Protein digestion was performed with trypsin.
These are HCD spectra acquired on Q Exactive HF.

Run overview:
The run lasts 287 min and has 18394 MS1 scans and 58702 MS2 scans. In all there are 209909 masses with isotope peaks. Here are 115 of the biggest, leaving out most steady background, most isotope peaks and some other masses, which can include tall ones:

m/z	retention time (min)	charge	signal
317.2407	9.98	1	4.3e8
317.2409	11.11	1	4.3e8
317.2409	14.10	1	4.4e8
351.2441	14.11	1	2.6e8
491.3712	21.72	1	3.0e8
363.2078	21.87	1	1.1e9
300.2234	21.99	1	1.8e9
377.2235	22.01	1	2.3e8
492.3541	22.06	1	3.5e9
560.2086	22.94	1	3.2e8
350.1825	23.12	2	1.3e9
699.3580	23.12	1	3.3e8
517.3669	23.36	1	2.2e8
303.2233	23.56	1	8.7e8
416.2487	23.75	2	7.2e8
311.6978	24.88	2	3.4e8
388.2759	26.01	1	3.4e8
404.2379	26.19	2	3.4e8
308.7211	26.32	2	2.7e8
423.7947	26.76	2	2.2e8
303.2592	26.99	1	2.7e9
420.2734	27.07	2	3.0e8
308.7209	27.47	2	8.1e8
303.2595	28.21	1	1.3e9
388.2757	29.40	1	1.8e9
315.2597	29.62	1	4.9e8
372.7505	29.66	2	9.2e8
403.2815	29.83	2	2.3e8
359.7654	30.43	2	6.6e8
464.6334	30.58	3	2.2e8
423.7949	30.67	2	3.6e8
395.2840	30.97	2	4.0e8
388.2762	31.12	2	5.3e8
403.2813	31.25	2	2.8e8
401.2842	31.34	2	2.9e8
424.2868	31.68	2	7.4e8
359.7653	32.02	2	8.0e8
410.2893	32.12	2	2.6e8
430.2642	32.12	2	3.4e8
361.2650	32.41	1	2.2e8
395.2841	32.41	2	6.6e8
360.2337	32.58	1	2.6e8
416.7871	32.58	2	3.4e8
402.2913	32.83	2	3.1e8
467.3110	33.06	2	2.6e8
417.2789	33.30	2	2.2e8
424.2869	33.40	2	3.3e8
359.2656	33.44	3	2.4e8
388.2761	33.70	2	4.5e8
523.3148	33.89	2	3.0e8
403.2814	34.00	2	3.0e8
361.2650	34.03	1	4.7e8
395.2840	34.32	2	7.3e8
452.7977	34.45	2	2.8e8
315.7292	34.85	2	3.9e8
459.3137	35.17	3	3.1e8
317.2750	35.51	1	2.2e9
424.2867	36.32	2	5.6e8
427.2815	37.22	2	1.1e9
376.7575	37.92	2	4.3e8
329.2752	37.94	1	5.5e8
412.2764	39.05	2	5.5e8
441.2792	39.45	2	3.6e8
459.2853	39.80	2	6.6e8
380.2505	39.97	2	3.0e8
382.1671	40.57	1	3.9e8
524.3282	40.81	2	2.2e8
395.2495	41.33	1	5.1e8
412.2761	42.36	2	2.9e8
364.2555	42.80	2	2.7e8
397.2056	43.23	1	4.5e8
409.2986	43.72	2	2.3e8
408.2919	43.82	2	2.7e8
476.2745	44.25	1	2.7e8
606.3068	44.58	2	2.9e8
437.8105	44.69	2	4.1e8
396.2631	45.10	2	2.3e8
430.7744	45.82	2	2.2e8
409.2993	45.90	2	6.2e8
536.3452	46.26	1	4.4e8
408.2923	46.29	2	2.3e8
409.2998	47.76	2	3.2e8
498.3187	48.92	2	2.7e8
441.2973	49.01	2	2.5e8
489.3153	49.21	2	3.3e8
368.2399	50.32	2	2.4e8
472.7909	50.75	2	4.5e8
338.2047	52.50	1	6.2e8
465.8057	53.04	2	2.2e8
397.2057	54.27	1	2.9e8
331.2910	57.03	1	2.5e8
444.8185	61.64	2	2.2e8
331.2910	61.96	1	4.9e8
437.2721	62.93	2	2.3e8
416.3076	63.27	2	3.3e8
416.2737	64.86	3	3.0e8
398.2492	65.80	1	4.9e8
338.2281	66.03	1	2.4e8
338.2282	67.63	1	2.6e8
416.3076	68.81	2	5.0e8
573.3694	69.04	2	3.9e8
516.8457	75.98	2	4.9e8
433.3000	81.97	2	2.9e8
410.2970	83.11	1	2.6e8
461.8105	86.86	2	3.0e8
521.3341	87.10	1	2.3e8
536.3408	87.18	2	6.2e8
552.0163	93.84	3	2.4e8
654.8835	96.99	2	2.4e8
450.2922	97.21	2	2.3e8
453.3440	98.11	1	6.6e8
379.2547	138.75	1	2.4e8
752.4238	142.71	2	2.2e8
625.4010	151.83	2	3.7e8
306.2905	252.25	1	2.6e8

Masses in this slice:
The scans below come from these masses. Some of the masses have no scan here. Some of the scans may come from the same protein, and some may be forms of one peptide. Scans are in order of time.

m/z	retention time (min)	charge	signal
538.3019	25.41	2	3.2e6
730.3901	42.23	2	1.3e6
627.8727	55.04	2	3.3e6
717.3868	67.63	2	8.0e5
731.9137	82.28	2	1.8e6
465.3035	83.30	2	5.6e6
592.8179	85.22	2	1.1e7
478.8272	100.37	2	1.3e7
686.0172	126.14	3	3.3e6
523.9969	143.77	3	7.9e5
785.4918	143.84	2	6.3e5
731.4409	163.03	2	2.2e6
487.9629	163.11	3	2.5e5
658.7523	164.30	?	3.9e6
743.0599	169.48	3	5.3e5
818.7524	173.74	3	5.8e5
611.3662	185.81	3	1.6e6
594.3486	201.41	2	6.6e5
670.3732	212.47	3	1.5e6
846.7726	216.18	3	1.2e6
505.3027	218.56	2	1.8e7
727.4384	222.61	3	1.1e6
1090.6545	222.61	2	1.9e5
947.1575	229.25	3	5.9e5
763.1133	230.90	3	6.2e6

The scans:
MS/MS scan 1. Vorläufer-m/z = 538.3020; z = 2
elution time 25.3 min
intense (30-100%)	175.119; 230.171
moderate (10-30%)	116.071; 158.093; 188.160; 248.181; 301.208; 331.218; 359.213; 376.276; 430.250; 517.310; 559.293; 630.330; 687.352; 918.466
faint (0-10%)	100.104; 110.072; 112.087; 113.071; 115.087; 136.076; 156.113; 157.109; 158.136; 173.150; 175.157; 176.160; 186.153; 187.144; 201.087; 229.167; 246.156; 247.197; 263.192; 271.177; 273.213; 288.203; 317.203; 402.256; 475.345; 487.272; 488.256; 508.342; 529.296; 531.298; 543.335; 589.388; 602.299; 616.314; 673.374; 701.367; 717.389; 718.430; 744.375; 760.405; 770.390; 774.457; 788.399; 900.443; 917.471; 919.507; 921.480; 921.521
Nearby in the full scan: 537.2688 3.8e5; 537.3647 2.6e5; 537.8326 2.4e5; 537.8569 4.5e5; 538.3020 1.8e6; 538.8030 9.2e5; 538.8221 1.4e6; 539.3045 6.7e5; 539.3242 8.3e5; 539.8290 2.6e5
Proposed peptide: [TMT6plex]-EAEAGTIR
Confidence in the match: 0.99
Also possible: none close
Peak annotations: 112.087 imm R-NH3 | 157.109 y1-H2O | 158.093 y1-NH3 | 175.119 y1 | 201.087 int. AE | 230.171 cleaved tag | 271.177 y2-NH3 | 288.203 y2 | 331.218 a1 | 359.213 b1 | 402.256 a2 | 430.250 b2 | 517.310 y5 | 529.296 precursor-H2O++ | 531.298 a3 | 559.293 b3 | 630.330 b4 | 687.352 b5 | 717.389 y7 | 760.405 a6 | 770.390 b6-H2O | 788.399 b6

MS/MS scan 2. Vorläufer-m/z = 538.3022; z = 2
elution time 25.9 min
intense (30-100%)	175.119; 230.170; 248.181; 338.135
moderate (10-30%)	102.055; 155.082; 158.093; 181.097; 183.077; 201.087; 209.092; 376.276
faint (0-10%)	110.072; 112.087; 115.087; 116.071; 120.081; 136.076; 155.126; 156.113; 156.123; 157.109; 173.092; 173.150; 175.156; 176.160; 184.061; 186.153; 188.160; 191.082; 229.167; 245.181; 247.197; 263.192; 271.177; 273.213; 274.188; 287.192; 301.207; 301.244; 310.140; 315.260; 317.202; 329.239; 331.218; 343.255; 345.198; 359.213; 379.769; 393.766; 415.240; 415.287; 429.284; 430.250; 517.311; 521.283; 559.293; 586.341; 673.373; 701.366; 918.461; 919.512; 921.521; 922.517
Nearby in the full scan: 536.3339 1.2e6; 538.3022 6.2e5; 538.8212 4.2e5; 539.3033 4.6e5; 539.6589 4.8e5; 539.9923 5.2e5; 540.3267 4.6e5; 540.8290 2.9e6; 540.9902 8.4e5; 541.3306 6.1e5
The same precursor as scan 1. Shared peaks include that scan's b1, b2, b3, y1 and y5.
Proposed peptide: [TMT6plex]-EAEAGTIR
Confidence in the match: 0.90
Also possible: none close
Peak annotations: 102.055 imm E | 112.087 imm R-NH3 | 157.109 y1-H2O | 158.093 y1-NH3 | 175.119 y1 | 230.170 cleaved tag | 271.177 y2-NH3 | 331.218 a1 | 359.213 b1 | 430.250 b2 | 517.311 y5 | 559.293 b3

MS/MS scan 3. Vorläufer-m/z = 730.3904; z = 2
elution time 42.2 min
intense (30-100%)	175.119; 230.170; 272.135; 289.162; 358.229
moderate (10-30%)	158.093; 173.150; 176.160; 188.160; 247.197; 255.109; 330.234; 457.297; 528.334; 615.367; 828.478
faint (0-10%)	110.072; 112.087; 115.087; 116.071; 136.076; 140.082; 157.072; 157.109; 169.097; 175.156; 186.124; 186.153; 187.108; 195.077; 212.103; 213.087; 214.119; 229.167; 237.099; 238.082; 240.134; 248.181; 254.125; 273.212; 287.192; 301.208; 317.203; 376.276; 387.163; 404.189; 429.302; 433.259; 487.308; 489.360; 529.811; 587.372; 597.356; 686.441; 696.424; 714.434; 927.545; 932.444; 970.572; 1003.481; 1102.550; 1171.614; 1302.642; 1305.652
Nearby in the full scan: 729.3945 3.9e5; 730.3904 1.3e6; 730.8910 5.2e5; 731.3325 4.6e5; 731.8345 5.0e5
Proposed peptide: [TMT6plex]-QVASVNVEDNR
Confidence in the match: 0.99
Also possible: none close
Peak annotations: 112.087 imm R-NH3 | 157.109 y1-H2O | 158.093 y1-NH3 | 169.097 int. SV-H2O | 175.119 y1 | 186.124 int. VN-CO | 187.108 int. SV | 214.119 int. VN | 230.170 cleaved tag | 272.135 y2-NH3 | 289.162 y2 | 330.234 a1 | 358.229 b1 | 387.163 y3-NH3 | 404.189 y3 | 429.302 a2 | 457.297 b2 | 528.334 b3 | 587.372 a4 | 597.356 b4-H2O | 615.367 b4 | 686.441 a5 | 696.424 b5-H2O | 714.434 b5 | 828.478 b6 | 927.545 b7 | 932.444 y8 | 1003.481 y9 | 1102.550 y10 | 1171.614 b9

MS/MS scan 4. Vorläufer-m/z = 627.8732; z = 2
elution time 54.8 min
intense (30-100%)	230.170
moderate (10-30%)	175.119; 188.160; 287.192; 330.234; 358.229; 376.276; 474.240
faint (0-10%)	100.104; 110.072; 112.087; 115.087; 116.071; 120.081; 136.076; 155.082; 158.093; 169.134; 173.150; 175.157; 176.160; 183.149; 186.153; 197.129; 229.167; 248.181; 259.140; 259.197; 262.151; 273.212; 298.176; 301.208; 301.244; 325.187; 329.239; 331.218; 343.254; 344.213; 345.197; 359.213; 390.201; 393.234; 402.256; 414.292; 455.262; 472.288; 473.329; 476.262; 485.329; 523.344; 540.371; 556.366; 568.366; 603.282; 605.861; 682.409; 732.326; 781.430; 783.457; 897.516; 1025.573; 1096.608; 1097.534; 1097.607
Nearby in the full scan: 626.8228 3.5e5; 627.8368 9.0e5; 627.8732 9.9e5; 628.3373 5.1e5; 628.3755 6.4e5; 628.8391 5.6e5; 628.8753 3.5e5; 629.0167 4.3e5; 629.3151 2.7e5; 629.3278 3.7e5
Proposed peptide: [TMT6plex]-GAPLNTPVTR
Confidence in the match: 0.99
Also possible: none close
Peak annotations: 112.087 imm R-NH3 | 158.093 y1-NH3 | 175.119 y1 | 230.170 cleaved tag | 259.140 y2-NH3 | 259.197 a1 | 287.192 b1 | 298.176 int. TPV | 325.187 int. PLN | 330.234 a2 | 358.229 b2 | 455.262 y4-NH3 | 472.288 y4 | 476.262 y9-NH3++ | 540.371 a4 | 568.366 b4 | 682.409 b5 | 783.457 b6 | 897.516 y8

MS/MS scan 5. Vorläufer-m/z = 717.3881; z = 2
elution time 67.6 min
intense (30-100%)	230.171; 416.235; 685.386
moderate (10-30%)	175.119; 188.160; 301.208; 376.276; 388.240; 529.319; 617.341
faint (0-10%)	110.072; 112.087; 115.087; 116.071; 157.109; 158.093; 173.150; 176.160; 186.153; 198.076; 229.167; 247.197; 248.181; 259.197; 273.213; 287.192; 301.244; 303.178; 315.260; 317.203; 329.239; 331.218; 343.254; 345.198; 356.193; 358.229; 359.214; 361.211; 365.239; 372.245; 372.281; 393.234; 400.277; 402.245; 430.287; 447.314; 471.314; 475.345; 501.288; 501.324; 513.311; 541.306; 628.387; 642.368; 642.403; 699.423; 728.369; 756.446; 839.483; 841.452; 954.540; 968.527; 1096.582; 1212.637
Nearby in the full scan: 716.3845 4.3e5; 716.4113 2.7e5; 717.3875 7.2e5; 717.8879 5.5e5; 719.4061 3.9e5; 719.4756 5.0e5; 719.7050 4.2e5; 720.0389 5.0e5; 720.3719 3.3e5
Proposed peptide: [TMT6plex]-GEILGGM[Oxidation]EQVR
Confidence in the match: 0.99
Also possible: none close
Peak annotations: 112.087 imm R-NH3 | 157.109 y1-H2O | 158.093 y1-NH3 | 175.119 y1 | 230.171 cleaved tag | 259.197 a1 | 287.192 b1 | 388.240 a2 | 402.245 y3 | 416.235 b2 | 501.324 a3 | 529.319 b3 | 642.403 b4 | 685.386 precursor-CH4SO++ | 699.423 b5 | 728.369 y7-CH4SO | 756.446 b6 | 839.483 b7-CH4SO | 841.452 y8-CH4SO | 954.540 y9-CH4SO | 968.527 b8-CH4SO | 1096.582 b9-CH4SO

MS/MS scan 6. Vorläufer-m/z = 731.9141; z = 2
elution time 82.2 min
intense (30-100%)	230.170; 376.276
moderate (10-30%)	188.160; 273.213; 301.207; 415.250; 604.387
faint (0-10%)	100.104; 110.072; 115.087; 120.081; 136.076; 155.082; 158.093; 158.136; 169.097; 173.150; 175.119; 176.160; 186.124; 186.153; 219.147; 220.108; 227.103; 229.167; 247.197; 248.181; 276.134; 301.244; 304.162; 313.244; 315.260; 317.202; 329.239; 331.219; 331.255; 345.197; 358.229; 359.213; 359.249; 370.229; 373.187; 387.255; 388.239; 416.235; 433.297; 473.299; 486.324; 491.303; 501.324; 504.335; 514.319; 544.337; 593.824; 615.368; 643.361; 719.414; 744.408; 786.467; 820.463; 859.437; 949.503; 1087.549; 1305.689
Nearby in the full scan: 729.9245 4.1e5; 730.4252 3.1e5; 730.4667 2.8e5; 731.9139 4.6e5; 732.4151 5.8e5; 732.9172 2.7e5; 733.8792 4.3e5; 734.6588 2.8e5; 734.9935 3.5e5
Proposed peptide: [TMT6plex]-ANVETDLDK[TMT6plex]
Confidence in the match: 0.99
Also possible: none close
Peak annotations: 230.170 cleaved tag | 273.213 a1 | 301.207 b1 | 359.249 y1-NH3 | 376.276 y1 | 387.255 a2 | 415.250 b2 | 486.324 a3 | 491.303 y2 | 514.319 b3 | 604.387 y3 | 615.368 a4 | 643.361 b4 | 719.414 y4 | 744.408 b5 | 820.463 y5 | 859.437 b6 | 949.503 y6 | 1087.549 b8

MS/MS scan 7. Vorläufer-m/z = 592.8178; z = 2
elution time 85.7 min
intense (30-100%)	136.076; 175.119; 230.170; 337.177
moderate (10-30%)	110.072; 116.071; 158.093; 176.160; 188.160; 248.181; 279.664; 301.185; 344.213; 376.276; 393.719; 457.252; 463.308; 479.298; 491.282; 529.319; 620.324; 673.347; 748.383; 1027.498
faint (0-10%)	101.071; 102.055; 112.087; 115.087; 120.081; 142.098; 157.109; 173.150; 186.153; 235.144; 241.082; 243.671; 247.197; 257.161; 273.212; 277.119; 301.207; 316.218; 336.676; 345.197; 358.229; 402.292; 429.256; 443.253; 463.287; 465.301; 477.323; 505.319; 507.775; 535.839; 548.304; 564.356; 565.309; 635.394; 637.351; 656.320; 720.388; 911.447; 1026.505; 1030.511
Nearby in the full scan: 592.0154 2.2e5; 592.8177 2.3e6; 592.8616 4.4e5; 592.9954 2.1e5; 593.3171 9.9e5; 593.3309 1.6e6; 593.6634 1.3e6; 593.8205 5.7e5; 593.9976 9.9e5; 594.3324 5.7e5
Proposed peptide: [TMT6plex]-NFEQYVR
Confidence in the match: 0.99
Also possible: none close
Peak annotations: 101.071 imm Q | 102.055 imm E | 112.087 imm R-NH3 | 120.081 imm F | 136.076 imm Y | 157.109 y1-H2O | 158.093 y1-NH3 | 175.119 y1 | 230.170 cleaved tag | 257.161 y2-NH3 | 316.218 a1 | 344.213 b1 | 463.287 a2 | 491.282 b2 | 565.309 y4 | 620.324 b3 | 720.388 a4 | 748.383 b4 | 911.447 b5

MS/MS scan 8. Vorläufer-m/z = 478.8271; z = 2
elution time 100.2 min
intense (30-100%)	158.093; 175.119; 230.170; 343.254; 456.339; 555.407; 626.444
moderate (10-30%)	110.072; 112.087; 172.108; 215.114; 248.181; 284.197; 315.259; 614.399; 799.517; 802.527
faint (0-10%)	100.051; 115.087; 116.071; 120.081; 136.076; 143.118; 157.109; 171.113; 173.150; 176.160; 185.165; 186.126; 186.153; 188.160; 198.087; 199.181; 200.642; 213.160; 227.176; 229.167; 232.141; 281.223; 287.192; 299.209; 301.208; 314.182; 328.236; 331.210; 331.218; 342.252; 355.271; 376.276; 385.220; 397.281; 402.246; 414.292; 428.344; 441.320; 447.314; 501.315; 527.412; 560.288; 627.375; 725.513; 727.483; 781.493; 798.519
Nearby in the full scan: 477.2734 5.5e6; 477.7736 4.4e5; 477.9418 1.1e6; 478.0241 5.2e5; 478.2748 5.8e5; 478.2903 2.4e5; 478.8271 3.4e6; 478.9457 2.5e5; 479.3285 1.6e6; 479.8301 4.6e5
Proposed peptide: [TMT6plex]-LIVAVGR
Confidence in the match: 0.98
Also possible: none close
Peak annotations: 112.087 imm R-NH3 | 143.118 int. VA-CO | 157.109 y1-H2O | 158.093 y1-NH3 | 171.113 int. VA | 175.119 y1 | 185.165 int. IV-CO | 213.160 int. IV | 215.114 y2-NH3 | 230.170 cleaved tag | 232.141 y2 | 284.197 int. IVA | 314.182 y3-NH3 | 315.259 a1 | 331.210 y3 | 343.254 b1 | 385.220 y4-NH3 | 402.246 y4 | 428.344 a2 | 456.339 b2 | 501.315 y5 | 527.412 a3 | 555.407 b3 | 614.399 y6 | 626.444 b4 | 725.513 b5

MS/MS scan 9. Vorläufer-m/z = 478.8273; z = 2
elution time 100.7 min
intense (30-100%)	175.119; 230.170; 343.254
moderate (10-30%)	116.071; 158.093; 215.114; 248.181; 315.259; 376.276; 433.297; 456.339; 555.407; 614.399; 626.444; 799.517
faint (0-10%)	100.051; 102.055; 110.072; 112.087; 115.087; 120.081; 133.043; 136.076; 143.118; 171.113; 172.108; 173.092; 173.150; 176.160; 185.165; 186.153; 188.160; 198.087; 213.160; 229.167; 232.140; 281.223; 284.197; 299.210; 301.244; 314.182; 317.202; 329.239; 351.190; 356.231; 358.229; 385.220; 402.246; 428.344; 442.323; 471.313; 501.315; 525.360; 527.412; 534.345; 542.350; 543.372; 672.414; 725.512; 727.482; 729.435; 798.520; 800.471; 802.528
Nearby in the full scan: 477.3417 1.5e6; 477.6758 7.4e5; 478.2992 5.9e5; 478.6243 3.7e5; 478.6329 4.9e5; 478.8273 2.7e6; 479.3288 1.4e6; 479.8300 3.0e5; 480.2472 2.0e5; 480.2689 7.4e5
The same precursor as scan 8. Recurring here: scan 8's b3, b4, b5, y1, y2, y4, y5 and y6.
Proposed peptide: [TMT6plex]-LIVAVGR
Confidence in the match: 0.98
Also possible: none close
Peak annotations: 112.087 imm R-NH3 | 143.118 int. VA-CO | 158.093 y1-NH3 | 171.113 int. VA | 175.119 y1 | 185.165 int. IV-CO | 213.160 int. IV | 215.114 y2-NH3 | 230.170 cleaved tag | 232.140 y2 | 284.197 int. IVA | 314.182 y3-NH3 | 315.259 a1 | 343.254 b1 | 385.220 y4-NH3 | 402.246 y4 | 428.344 a2 | 456.339 b2 | 501.315 y5 | 527.412 a3 | 555.407 b3 | 614.399 y6 | 626.444 b4 | 725.512 b5

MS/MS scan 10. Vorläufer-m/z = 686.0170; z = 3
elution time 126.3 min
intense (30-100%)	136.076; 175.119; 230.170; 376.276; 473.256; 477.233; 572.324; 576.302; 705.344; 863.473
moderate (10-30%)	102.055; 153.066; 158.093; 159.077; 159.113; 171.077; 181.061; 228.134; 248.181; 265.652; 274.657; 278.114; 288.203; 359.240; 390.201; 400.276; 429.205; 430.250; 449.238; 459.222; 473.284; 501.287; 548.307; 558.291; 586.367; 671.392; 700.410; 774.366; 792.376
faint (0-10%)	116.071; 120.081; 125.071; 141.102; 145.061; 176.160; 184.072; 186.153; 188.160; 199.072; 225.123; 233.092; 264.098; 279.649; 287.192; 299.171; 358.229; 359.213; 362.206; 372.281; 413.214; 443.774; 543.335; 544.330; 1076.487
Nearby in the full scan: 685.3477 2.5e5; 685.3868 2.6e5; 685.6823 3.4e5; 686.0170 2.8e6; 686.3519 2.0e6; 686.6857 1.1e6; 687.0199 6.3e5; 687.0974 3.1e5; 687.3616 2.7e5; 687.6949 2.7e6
Proposed peptide: [TMT6plex]-C[Carbamidomethyl]SVESTGGSVYNLNAIR
Confidence in the match: 0.99
Also possible: none close
Peak annotations: 102.055 imm E | 136.076 imm Y | 145.061 int. GS | 158.093 y1-NH3 | 159.077 int. TG | 175.119 y1 | 228.134 int. NL | 230.170 cleaved tag | 278.114 int. YN | 288.203 y2 | 299.171 int. LNA | 359.240 y3 | 362.206 a1 | 390.201 b1 | 413.214 int. NLNA | 449.238 a2 | 459.222 b2-H2O | 473.284 y4 | 477.233 b2 | 548.307 a3 | 558.291 b3-H2O | 576.302 b3 | 586.367 y5 | 700.410 y6 | 705.344 b4 | 774.366 b5-H2O | 792.376 b5 | 863.473 y7 | 1076.487 b9-H2O

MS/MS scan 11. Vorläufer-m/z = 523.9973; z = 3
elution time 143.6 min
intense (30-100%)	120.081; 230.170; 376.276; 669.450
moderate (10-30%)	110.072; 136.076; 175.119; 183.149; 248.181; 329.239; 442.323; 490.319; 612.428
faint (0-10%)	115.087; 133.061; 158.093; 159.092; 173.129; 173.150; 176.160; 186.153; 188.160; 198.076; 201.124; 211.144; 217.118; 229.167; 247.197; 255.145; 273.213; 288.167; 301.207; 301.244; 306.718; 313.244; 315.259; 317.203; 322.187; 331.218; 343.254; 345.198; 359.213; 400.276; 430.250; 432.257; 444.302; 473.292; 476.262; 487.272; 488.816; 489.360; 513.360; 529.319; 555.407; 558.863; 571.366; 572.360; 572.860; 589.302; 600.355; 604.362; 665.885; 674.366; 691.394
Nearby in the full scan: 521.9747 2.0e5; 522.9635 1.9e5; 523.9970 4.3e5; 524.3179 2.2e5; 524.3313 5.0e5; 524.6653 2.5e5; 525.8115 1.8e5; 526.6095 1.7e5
Proposed peptide: [TMT6plex]-VLIGGPLSNNK[TMT6plex]
Confidence in the match: 0.99
Also possible: none close
Peak annotations: 230.170 cleaved tag | 301.244 a1 | 329.239 b1 | 376.276 y1 | 442.323 b2 | 473.292 y2-NH3 | 490.319 y2 | 555.407 b3 | 604.362 y3 | 612.428 b4 | 669.450 b5 | 674.366 y4-NH3 | 691.394 y4

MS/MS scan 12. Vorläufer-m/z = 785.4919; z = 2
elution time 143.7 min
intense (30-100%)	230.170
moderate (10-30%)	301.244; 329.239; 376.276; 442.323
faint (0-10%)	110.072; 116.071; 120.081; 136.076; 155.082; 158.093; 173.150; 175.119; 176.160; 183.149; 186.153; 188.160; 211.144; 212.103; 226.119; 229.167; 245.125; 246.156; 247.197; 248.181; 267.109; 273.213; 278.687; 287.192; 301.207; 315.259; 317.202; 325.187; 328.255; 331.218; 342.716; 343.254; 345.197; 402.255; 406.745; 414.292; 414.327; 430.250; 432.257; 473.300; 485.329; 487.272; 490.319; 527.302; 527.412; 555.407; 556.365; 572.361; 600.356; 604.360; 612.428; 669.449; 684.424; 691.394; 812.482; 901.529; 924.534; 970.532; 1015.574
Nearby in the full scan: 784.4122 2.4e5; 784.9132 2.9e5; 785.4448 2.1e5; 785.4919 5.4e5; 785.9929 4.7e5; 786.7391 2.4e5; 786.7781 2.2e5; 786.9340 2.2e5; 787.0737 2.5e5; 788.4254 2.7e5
The same neutral mass as scan 11, at another charge and at about the same time. Recurring here: that scan's b2, b3, b4, b5, y1, y2, y3 and y4.
Proposed peptide: [TMT6plex]-VLIGGPLSNNK[TMT6plex]
Confidence in the match: 0.99
Also possible: none close
Peak annotations: 212.103 int. GGP | 230.170 cleaved tag | 301.244 a1 | 325.187 int. IGGP | 329.239 b1 | 376.276 y1 | 414.327 a2 | 442.323 b2 | 490.319 y2 | 527.412 a3 | 555.407 b3 | 604.360 y3 | 612.428 b4 | 669.449 b5 | 691.394 y4 | 901.529 y6 | 1015.574 y8

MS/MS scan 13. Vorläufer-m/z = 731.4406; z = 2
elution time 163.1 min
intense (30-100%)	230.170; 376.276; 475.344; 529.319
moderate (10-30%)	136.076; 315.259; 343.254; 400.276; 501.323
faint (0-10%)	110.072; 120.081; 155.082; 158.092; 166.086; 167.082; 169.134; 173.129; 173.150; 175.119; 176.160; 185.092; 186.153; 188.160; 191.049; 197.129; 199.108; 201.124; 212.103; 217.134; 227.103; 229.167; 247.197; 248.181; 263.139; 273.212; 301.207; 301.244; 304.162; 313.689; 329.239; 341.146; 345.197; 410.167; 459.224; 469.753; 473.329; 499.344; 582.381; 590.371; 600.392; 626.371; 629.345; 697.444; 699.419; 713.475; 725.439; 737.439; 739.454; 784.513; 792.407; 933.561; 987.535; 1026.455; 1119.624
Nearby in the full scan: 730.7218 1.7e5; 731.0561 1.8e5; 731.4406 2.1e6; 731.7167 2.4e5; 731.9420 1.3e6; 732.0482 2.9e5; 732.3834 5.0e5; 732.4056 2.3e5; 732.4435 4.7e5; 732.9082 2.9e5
Proposed peptide: [TMT6plex]-IGEPVFDVK[TMT6plex]
Confidence in the match: 0.99
Also possible: none close
Peak annotations: 120.081 imm F | 169.134 int. PV-CO | 197.129 int. PV | 199.108 int. EP-CO | 227.103 int. EP | 230.170 cleaved tag | 315.259 a1 | 343.254 b1 | 376.276 y1 | 400.276 b2 | 459.224 int. PVFD | 475.344 y2 | 501.323 a3 | 529.319 b3 | 590.371 y3 | 626.371 b4 | 697.444 a5 | 725.439 b5 | 737.439 y4 | 933.561 y6 | 987.535 b7 | 1119.624 y8

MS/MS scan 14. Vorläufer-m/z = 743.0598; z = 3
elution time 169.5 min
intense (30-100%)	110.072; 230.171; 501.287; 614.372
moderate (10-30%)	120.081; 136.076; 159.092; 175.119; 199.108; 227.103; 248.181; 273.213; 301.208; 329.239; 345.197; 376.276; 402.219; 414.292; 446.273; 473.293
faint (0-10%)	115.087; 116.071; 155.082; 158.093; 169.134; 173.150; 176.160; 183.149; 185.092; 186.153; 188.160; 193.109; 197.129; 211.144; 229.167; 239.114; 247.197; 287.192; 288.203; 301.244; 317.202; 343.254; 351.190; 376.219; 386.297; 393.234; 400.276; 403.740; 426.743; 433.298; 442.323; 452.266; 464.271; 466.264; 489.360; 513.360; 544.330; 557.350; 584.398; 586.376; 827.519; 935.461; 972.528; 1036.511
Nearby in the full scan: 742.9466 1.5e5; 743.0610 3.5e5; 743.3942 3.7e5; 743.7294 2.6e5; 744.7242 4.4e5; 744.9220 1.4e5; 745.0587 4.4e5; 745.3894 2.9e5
Proposed peptide: [TMT6plex]-DGVLHTPELTSC[Carbamidomethyl]LEGITR
Confidence in the match: 0.99
Also possible: none close
Peak annotations: 110.072 imm H | 158.093 y1-NH3 | 175.119 y1 | 230.171 cleaved tag | 317.202 a1 | 345.197 b1 | 376.219 b5++ | 402.219 b2 | 426.743 b6++ | 446.273 y4 | 466.264 b7-H2O++ | 473.293 a3 | 501.287 b3 | 586.376 a4 | 614.372 b4 | 935.461 y8 | 1036.511 y9

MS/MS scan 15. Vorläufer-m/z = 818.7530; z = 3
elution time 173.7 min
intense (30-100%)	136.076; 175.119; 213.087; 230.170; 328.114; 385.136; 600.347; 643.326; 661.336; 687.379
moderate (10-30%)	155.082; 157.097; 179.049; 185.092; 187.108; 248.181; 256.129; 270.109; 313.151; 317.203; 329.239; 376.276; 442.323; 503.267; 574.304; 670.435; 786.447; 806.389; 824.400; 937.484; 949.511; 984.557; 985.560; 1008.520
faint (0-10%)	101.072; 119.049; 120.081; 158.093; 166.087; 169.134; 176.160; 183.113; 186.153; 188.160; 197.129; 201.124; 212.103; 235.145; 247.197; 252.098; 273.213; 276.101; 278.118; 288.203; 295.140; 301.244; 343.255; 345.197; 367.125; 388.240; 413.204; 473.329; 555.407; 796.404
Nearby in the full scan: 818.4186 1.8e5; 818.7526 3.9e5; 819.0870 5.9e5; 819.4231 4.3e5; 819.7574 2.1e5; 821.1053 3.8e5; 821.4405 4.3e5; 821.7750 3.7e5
Proposed peptide: [TMT6plex]-SADASYLAGPDDIYVSPSQIR
Confidence in the match: 0.99
Also possible: none close
Peak annotations: 101.072 imm Q | 136.076 imm Y | 155.082 int. GP | 157.097 int. SP-CO | 158.093 y1-NH3 | 175.119 y1 | 185.092 int. SP | 187.108 int. VS | 213.087 int. PD | 230.170 cleaved tag | 270.109 int. GPD | 288.203 y2 | 295.140 int. PSQ-H2O | 313.151 int. PSQ | 317.203 b1 | 328.114 int. PDD | 385.136 int. GPDD | 388.240 b2 | 503.267 b3 | 574.304 b4 | 600.347 y5 | 643.326 b5-H2O | 661.336 b5 | 687.379 y6 | 786.447 y7 | 796.404 a6 | 806.389 b6-H2O | 824.400 b6 | 937.484 b7 | 949.511 y8 | 1008.520 b8

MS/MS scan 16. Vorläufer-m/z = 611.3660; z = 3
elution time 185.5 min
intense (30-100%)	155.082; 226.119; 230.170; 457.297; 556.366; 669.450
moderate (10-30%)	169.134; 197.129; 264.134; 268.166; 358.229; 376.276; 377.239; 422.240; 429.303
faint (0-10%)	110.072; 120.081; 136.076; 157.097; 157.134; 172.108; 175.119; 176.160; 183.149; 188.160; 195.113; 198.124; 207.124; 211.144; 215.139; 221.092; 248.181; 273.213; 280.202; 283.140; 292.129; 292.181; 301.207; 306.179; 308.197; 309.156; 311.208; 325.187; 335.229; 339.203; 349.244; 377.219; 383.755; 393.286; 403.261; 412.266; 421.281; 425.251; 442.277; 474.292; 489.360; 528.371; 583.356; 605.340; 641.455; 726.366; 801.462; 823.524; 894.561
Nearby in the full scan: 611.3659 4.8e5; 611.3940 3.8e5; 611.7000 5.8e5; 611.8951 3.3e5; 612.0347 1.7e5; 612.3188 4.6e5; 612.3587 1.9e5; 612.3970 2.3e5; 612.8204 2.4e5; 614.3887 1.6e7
Proposed peptide: [TMT6plex]-FPHPPLLPVYPVAR
Confidence in the match: 0.90
Also possible: none close
Peak annotations: 110.072 imm H | 120.081 imm F | 136.076 imm Y | 175.119 y1 | 230.170 cleaved tag | 306.179 b3++ | 349.244 a1 | 377.239 b1 | 425.251 y4-NH3 | 442.277 y4 | 474.292 b2 | 583.356 a3 | 605.340 y5 | 801.462 y7

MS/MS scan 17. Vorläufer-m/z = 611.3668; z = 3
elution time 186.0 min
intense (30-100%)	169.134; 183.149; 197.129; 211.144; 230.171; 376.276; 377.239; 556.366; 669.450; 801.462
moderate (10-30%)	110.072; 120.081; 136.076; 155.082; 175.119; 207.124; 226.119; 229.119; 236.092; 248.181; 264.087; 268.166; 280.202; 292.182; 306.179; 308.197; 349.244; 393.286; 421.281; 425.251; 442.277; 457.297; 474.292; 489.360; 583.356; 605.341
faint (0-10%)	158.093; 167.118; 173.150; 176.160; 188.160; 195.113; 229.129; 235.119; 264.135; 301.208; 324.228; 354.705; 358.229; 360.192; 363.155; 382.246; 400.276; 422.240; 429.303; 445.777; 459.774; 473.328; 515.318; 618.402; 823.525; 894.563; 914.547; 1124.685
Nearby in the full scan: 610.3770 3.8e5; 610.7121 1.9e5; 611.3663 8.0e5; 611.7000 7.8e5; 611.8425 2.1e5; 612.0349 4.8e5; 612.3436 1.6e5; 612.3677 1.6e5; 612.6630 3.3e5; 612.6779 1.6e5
Same precursor as scan 16. Recurring here: scan 16's b1, b2, b3++, y1, y4, y5 and y7.
Proposed peptide: [TMT6plex]-FPHPPLLPVYPVAR
Confidence in the match: 0.99
Also possible: none close
Peak annotations: 110.072 imm H | 120.081 imm F | 136.076 imm Y | 158.093 y1-NH3 | 175.119 y1 | 229.129 y2-NH3 | 230.171 cleaved tag | 268.166 int. PVA | 306.179 b3++ | 308.197 int. PPL | 324.228 int. PLL | 349.244 a1 | 354.705 b4++ | 360.192 int. PVY | 377.239 b1 | 421.281 int. PPLL | 425.251 y4-NH3 | 442.277 y4 | 459.774 b6++ | 474.292 b2 | 583.356 a3 | 605.341 y5 | 801.462 y7 | 914.547 y8 | 1124.685 y10

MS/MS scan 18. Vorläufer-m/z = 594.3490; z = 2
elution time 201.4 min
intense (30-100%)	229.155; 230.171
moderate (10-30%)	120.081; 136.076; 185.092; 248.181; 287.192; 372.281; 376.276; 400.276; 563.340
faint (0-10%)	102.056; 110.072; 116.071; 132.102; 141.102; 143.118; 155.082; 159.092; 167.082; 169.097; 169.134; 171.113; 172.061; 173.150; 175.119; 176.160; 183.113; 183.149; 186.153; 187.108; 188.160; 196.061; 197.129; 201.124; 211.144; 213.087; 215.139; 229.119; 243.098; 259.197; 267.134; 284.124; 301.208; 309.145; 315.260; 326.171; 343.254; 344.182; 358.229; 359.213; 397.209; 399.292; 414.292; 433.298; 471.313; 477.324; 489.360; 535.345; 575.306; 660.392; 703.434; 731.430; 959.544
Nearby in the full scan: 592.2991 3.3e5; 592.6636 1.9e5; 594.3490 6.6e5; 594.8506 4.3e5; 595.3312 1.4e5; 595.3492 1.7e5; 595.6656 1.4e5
Proposed peptide: [TMT6plex]-GIYPAIDPL
Confidence in the match: 0.99
Also possible: none close
Peak annotations: 132.102 y1 | 136.076 imm Y | 141.102 int. PA-CO | 169.097 int. PA | 185.092 int. DP-CO | 201.124 int. ID-CO | 211.144 y2-H2O | 213.087 int. DP | 229.119 int. ID | 229.155 y2 | 230.171 cleaved tag | 259.197 a1 | 287.192 b1 | 326.171 y3-H2O | 344.182 y3 | 372.281 a2 | 397.209 int. PAID | 400.276 b2 | 535.345 a3 | 563.340 b3 | 660.392 b4 | 703.434 a5 | 731.430 b5 | 959.544 b7

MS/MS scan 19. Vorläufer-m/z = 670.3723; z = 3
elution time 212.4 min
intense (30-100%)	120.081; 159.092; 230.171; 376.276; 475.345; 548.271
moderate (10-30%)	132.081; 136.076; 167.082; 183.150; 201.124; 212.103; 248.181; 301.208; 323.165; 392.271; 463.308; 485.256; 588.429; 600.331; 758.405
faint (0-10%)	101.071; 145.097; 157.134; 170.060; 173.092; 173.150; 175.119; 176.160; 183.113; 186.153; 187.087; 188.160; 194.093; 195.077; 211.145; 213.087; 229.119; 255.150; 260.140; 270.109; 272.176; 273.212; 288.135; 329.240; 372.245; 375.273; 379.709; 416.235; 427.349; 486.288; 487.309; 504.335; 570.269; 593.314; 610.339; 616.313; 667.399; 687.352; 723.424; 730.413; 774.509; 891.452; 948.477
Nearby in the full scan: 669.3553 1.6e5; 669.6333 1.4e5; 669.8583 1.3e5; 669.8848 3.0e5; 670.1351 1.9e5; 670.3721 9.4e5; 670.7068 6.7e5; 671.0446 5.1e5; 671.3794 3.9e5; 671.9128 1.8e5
Proposed peptide: [TMT6plex]-AANNFGSGWTWLVK[TMT6plex]
Confidence in the match: 0.99
Also possible: none close
Peak annotations: 120.081 imm F | 159.092 imm W | 230.171 cleaved tag | 260.140 int. WT-CO | 273.212 a1 | 288.135 int. WT | 301.208 b1 | 372.245 b2 | 376.276 y1 | 475.345 y2 | 486.288 b3 | 588.429 y3 | 600.331 b4 | 774.509 y4 | 891.452 b7 | 948.477 b8

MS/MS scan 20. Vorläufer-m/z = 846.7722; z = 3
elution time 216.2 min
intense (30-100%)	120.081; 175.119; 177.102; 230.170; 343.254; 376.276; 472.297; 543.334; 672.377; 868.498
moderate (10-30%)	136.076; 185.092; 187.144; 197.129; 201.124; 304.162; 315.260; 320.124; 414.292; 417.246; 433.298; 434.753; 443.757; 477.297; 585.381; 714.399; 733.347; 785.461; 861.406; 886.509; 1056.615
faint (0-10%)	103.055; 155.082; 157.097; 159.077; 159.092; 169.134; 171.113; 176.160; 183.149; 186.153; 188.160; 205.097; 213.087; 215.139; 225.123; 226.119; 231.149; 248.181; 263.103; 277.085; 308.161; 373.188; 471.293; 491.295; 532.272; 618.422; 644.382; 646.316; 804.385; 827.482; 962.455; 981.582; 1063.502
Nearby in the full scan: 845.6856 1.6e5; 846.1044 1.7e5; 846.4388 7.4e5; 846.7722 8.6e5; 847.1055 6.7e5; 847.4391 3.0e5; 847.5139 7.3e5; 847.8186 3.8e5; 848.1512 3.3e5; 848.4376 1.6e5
Proposed peptide: [TMT6plex]-IAEELTLGFDGVTTGASNDIER via the M+1 peak
Confidence in the match: 0.99
Also possible: none close
Peak annotations: 120.081 imm F | 157.097 int. GV | 159.077 int. TG | 171.113 int. LG | 175.119 y1 | 177.102 int. GF-CO | 187.144 int. LT-CO | 197.129 int. LT-H2O | 201.124 int. VT | 205.097 int. GF | 215.139 int. LT | 230.170 cleaved tag | 263.103 int. FD | 304.162 y2 | 315.260 a1 | 320.124 int. GFD | 343.254 b1 | 414.292 b2 | 417.246 y3 | 532.272 y4 | 543.334 b3 | 644.382 a4 | 646.316 y5 | 672.377 b4 | 733.347 y6 | 785.461 b5 | 804.385 y7 | 861.406 y8 | 868.498 b6-H2O | 886.509 b6 | 962.455 y9 | 981.582 b7-H2O | 1056.615 b8 | 1063.502 y10

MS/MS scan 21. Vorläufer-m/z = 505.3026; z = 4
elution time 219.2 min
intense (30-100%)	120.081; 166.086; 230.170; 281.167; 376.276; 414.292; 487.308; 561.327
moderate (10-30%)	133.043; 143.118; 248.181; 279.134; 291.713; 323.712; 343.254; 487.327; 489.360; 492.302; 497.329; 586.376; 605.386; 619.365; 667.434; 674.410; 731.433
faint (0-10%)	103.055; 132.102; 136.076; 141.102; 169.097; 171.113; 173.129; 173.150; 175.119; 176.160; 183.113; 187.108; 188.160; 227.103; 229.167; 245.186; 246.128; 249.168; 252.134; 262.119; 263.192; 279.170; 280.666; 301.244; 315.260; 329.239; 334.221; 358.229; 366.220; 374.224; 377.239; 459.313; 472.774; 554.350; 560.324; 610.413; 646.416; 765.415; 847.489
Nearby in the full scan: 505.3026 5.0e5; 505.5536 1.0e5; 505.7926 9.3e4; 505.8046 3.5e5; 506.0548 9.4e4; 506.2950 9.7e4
Proposed peptide: [TMT6plex]-APYLGDVLRMSPLK[TMT6plex]
Confidence in the match: 0.50
Also possible: none close
Peak annotations: 136.076 imm Y | 230.170 cleaved tag | 245.186 y2++ | 376.276 y1 | 489.360 y2 | 561.327 b3 | 646.416 a4 | 674.410 b4 | 731.433 b5 | 765.415 b12++

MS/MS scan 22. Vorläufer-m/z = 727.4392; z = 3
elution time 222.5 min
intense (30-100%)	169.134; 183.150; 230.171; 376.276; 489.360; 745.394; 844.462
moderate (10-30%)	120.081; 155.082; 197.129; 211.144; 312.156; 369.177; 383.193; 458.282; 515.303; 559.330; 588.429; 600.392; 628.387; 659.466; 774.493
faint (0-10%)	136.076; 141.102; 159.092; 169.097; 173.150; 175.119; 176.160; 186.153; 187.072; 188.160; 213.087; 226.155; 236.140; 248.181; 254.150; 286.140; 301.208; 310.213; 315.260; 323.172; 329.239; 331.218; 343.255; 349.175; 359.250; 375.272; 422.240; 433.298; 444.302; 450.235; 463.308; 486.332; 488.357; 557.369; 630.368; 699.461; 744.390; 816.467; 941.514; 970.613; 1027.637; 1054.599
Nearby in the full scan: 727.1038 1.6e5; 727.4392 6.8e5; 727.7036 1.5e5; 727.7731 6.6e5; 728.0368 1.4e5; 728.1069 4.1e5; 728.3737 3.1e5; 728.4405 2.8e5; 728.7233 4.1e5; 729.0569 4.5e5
Proposed peptide: [TMT6plex]-TIDADVPIVGPVDAVLK[TMT6plex]
Confidence in the match: 0.99
Also possible: none close
Peak annotations: 155.082 int. GP | 169.134 int. VP-CO | 183.150 int. PI-CO | 187.072 int. DA | 197.129 int. VP | 211.144 int. PI | 230.171 cleaved tag | 254.150 int. VGP | 286.140 int. ADV | 310.213 int. VPI | 312.156 int. DVP | 331.218 b1 | 359.250 y1-NH3 | 369.177 int. GPVD | 376.276 y1 | 383.193 int. ADVP | 444.302 b2 | 489.360 y2 | 559.330 b3 | 588.429 y3 | 630.368 b4 | 659.466 y4 | 745.394 b5 | 774.493 y5 | 816.467 a6 | 844.462 b6 | 941.514 b7 | 970.613 y7 | 1027.637 y8 | 1054.599 b8

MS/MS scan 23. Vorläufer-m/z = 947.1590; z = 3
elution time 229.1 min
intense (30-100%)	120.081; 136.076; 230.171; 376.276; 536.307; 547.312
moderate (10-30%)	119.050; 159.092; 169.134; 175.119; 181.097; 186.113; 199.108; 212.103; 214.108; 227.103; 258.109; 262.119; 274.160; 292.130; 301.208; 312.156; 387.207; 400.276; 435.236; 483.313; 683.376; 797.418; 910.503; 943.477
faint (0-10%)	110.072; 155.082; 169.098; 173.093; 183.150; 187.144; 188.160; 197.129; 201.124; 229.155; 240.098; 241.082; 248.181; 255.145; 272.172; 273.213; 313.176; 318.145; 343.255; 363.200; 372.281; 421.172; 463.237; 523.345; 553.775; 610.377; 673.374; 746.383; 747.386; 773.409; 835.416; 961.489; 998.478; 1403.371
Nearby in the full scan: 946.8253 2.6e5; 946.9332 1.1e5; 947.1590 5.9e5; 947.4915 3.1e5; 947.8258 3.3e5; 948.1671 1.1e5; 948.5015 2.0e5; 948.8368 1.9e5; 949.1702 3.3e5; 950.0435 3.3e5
Proposed peptide: [TMT6plex]-AVM[Oxidation]PESTYATIYQEVINFC[Carbamidomethyl]K[TMT6plex] via the M+1 peak
Confidence in the match: 0.99
Also possible: none close
Peak annotations: 120.081 imm F | 136.076 imm Y | 155.082 int. AT-H2O | 173.093 int. AT | 199.108 int. PE-CO | 227.103 int. PE | 230.171 cleaved tag | 240.098 int. QE-H2O | 258.109 int. QE | 262.119 int. NF | 273.213 a1 | 292.130 int. YQ | 301.208 b1 | 372.281 a2 | 376.276 y1 | 400.276 b2 | 421.172 int. YQE | 483.313 b3-CH4SO | 536.307 y2 | 547.312 b3 | 683.376 y3 | 773.409 b5 | 797.418 y4 | 910.503 y5 | 943.477 b7-H2O | 961.489 b7

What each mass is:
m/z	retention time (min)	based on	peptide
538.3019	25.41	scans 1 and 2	[TMT6plex]-EAEAGTIR
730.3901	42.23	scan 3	[TMT6plex]-QVASVNVEDNR
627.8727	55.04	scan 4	[TMT6plex]-GAPLNTPVTR
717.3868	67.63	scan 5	[TMT6plex]-GEILGGM[Oxidation]EQVR
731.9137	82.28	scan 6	[TMT6plex]-ANVETDLDK[TMT6plex]
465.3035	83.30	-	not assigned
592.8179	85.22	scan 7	[TMT6plex]-NFEQYVR
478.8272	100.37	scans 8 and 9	[TMT6plex]-LIVAVGR
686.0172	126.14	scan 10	[TMT6plex]-C[Carbamidomethyl]SVESTGGSVYNLNAIR
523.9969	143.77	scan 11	[TMT6plex]-VLIGGPLSNNK[TMT6plex]
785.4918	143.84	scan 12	[TMT6plex]-VLIGGPLSNNK[TMT6plex]
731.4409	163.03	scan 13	[TMT6plex]-IGEPVFDVK[TMT6plex]
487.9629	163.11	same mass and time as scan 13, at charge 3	[TMT6plex]-IGEPVFDVK[TMT6plex]
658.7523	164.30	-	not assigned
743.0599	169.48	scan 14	[TMT6plex]-DGVLHTPELTSC[Carbamidomethyl]LEGITR
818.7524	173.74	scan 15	[TMT6plex]-SADASYLAGPDDIYVSPSQIR
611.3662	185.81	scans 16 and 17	[TMT6plex]-FPHPPLLPVYPVAR
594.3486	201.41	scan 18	[TMT6plex]-GIYPAIDPL
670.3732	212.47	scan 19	[TMT6plex]-AANNFGSGWTWLVK[TMT6plex]
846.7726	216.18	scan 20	[TMT6plex]-IAEELTLGFDGVTTGASNDIER via the M+1 peak
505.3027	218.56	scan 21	[TMT6plex]-APYLGDVLRMSPLK[TMT6plex] (only a guess)
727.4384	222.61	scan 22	[TMT6plex]-TIDADVPIVGPVDAVLK[TMT6plex]
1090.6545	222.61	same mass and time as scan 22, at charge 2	[TMT6plex]-TIDADVPIVGPVDAVLK[TMT6plex]
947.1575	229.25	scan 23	[TMT6plex]-AVM[Oxidation]PESTYATIYQEVINFC[Carbamidomethyl]K[TMT6plex] via the M+1 peak
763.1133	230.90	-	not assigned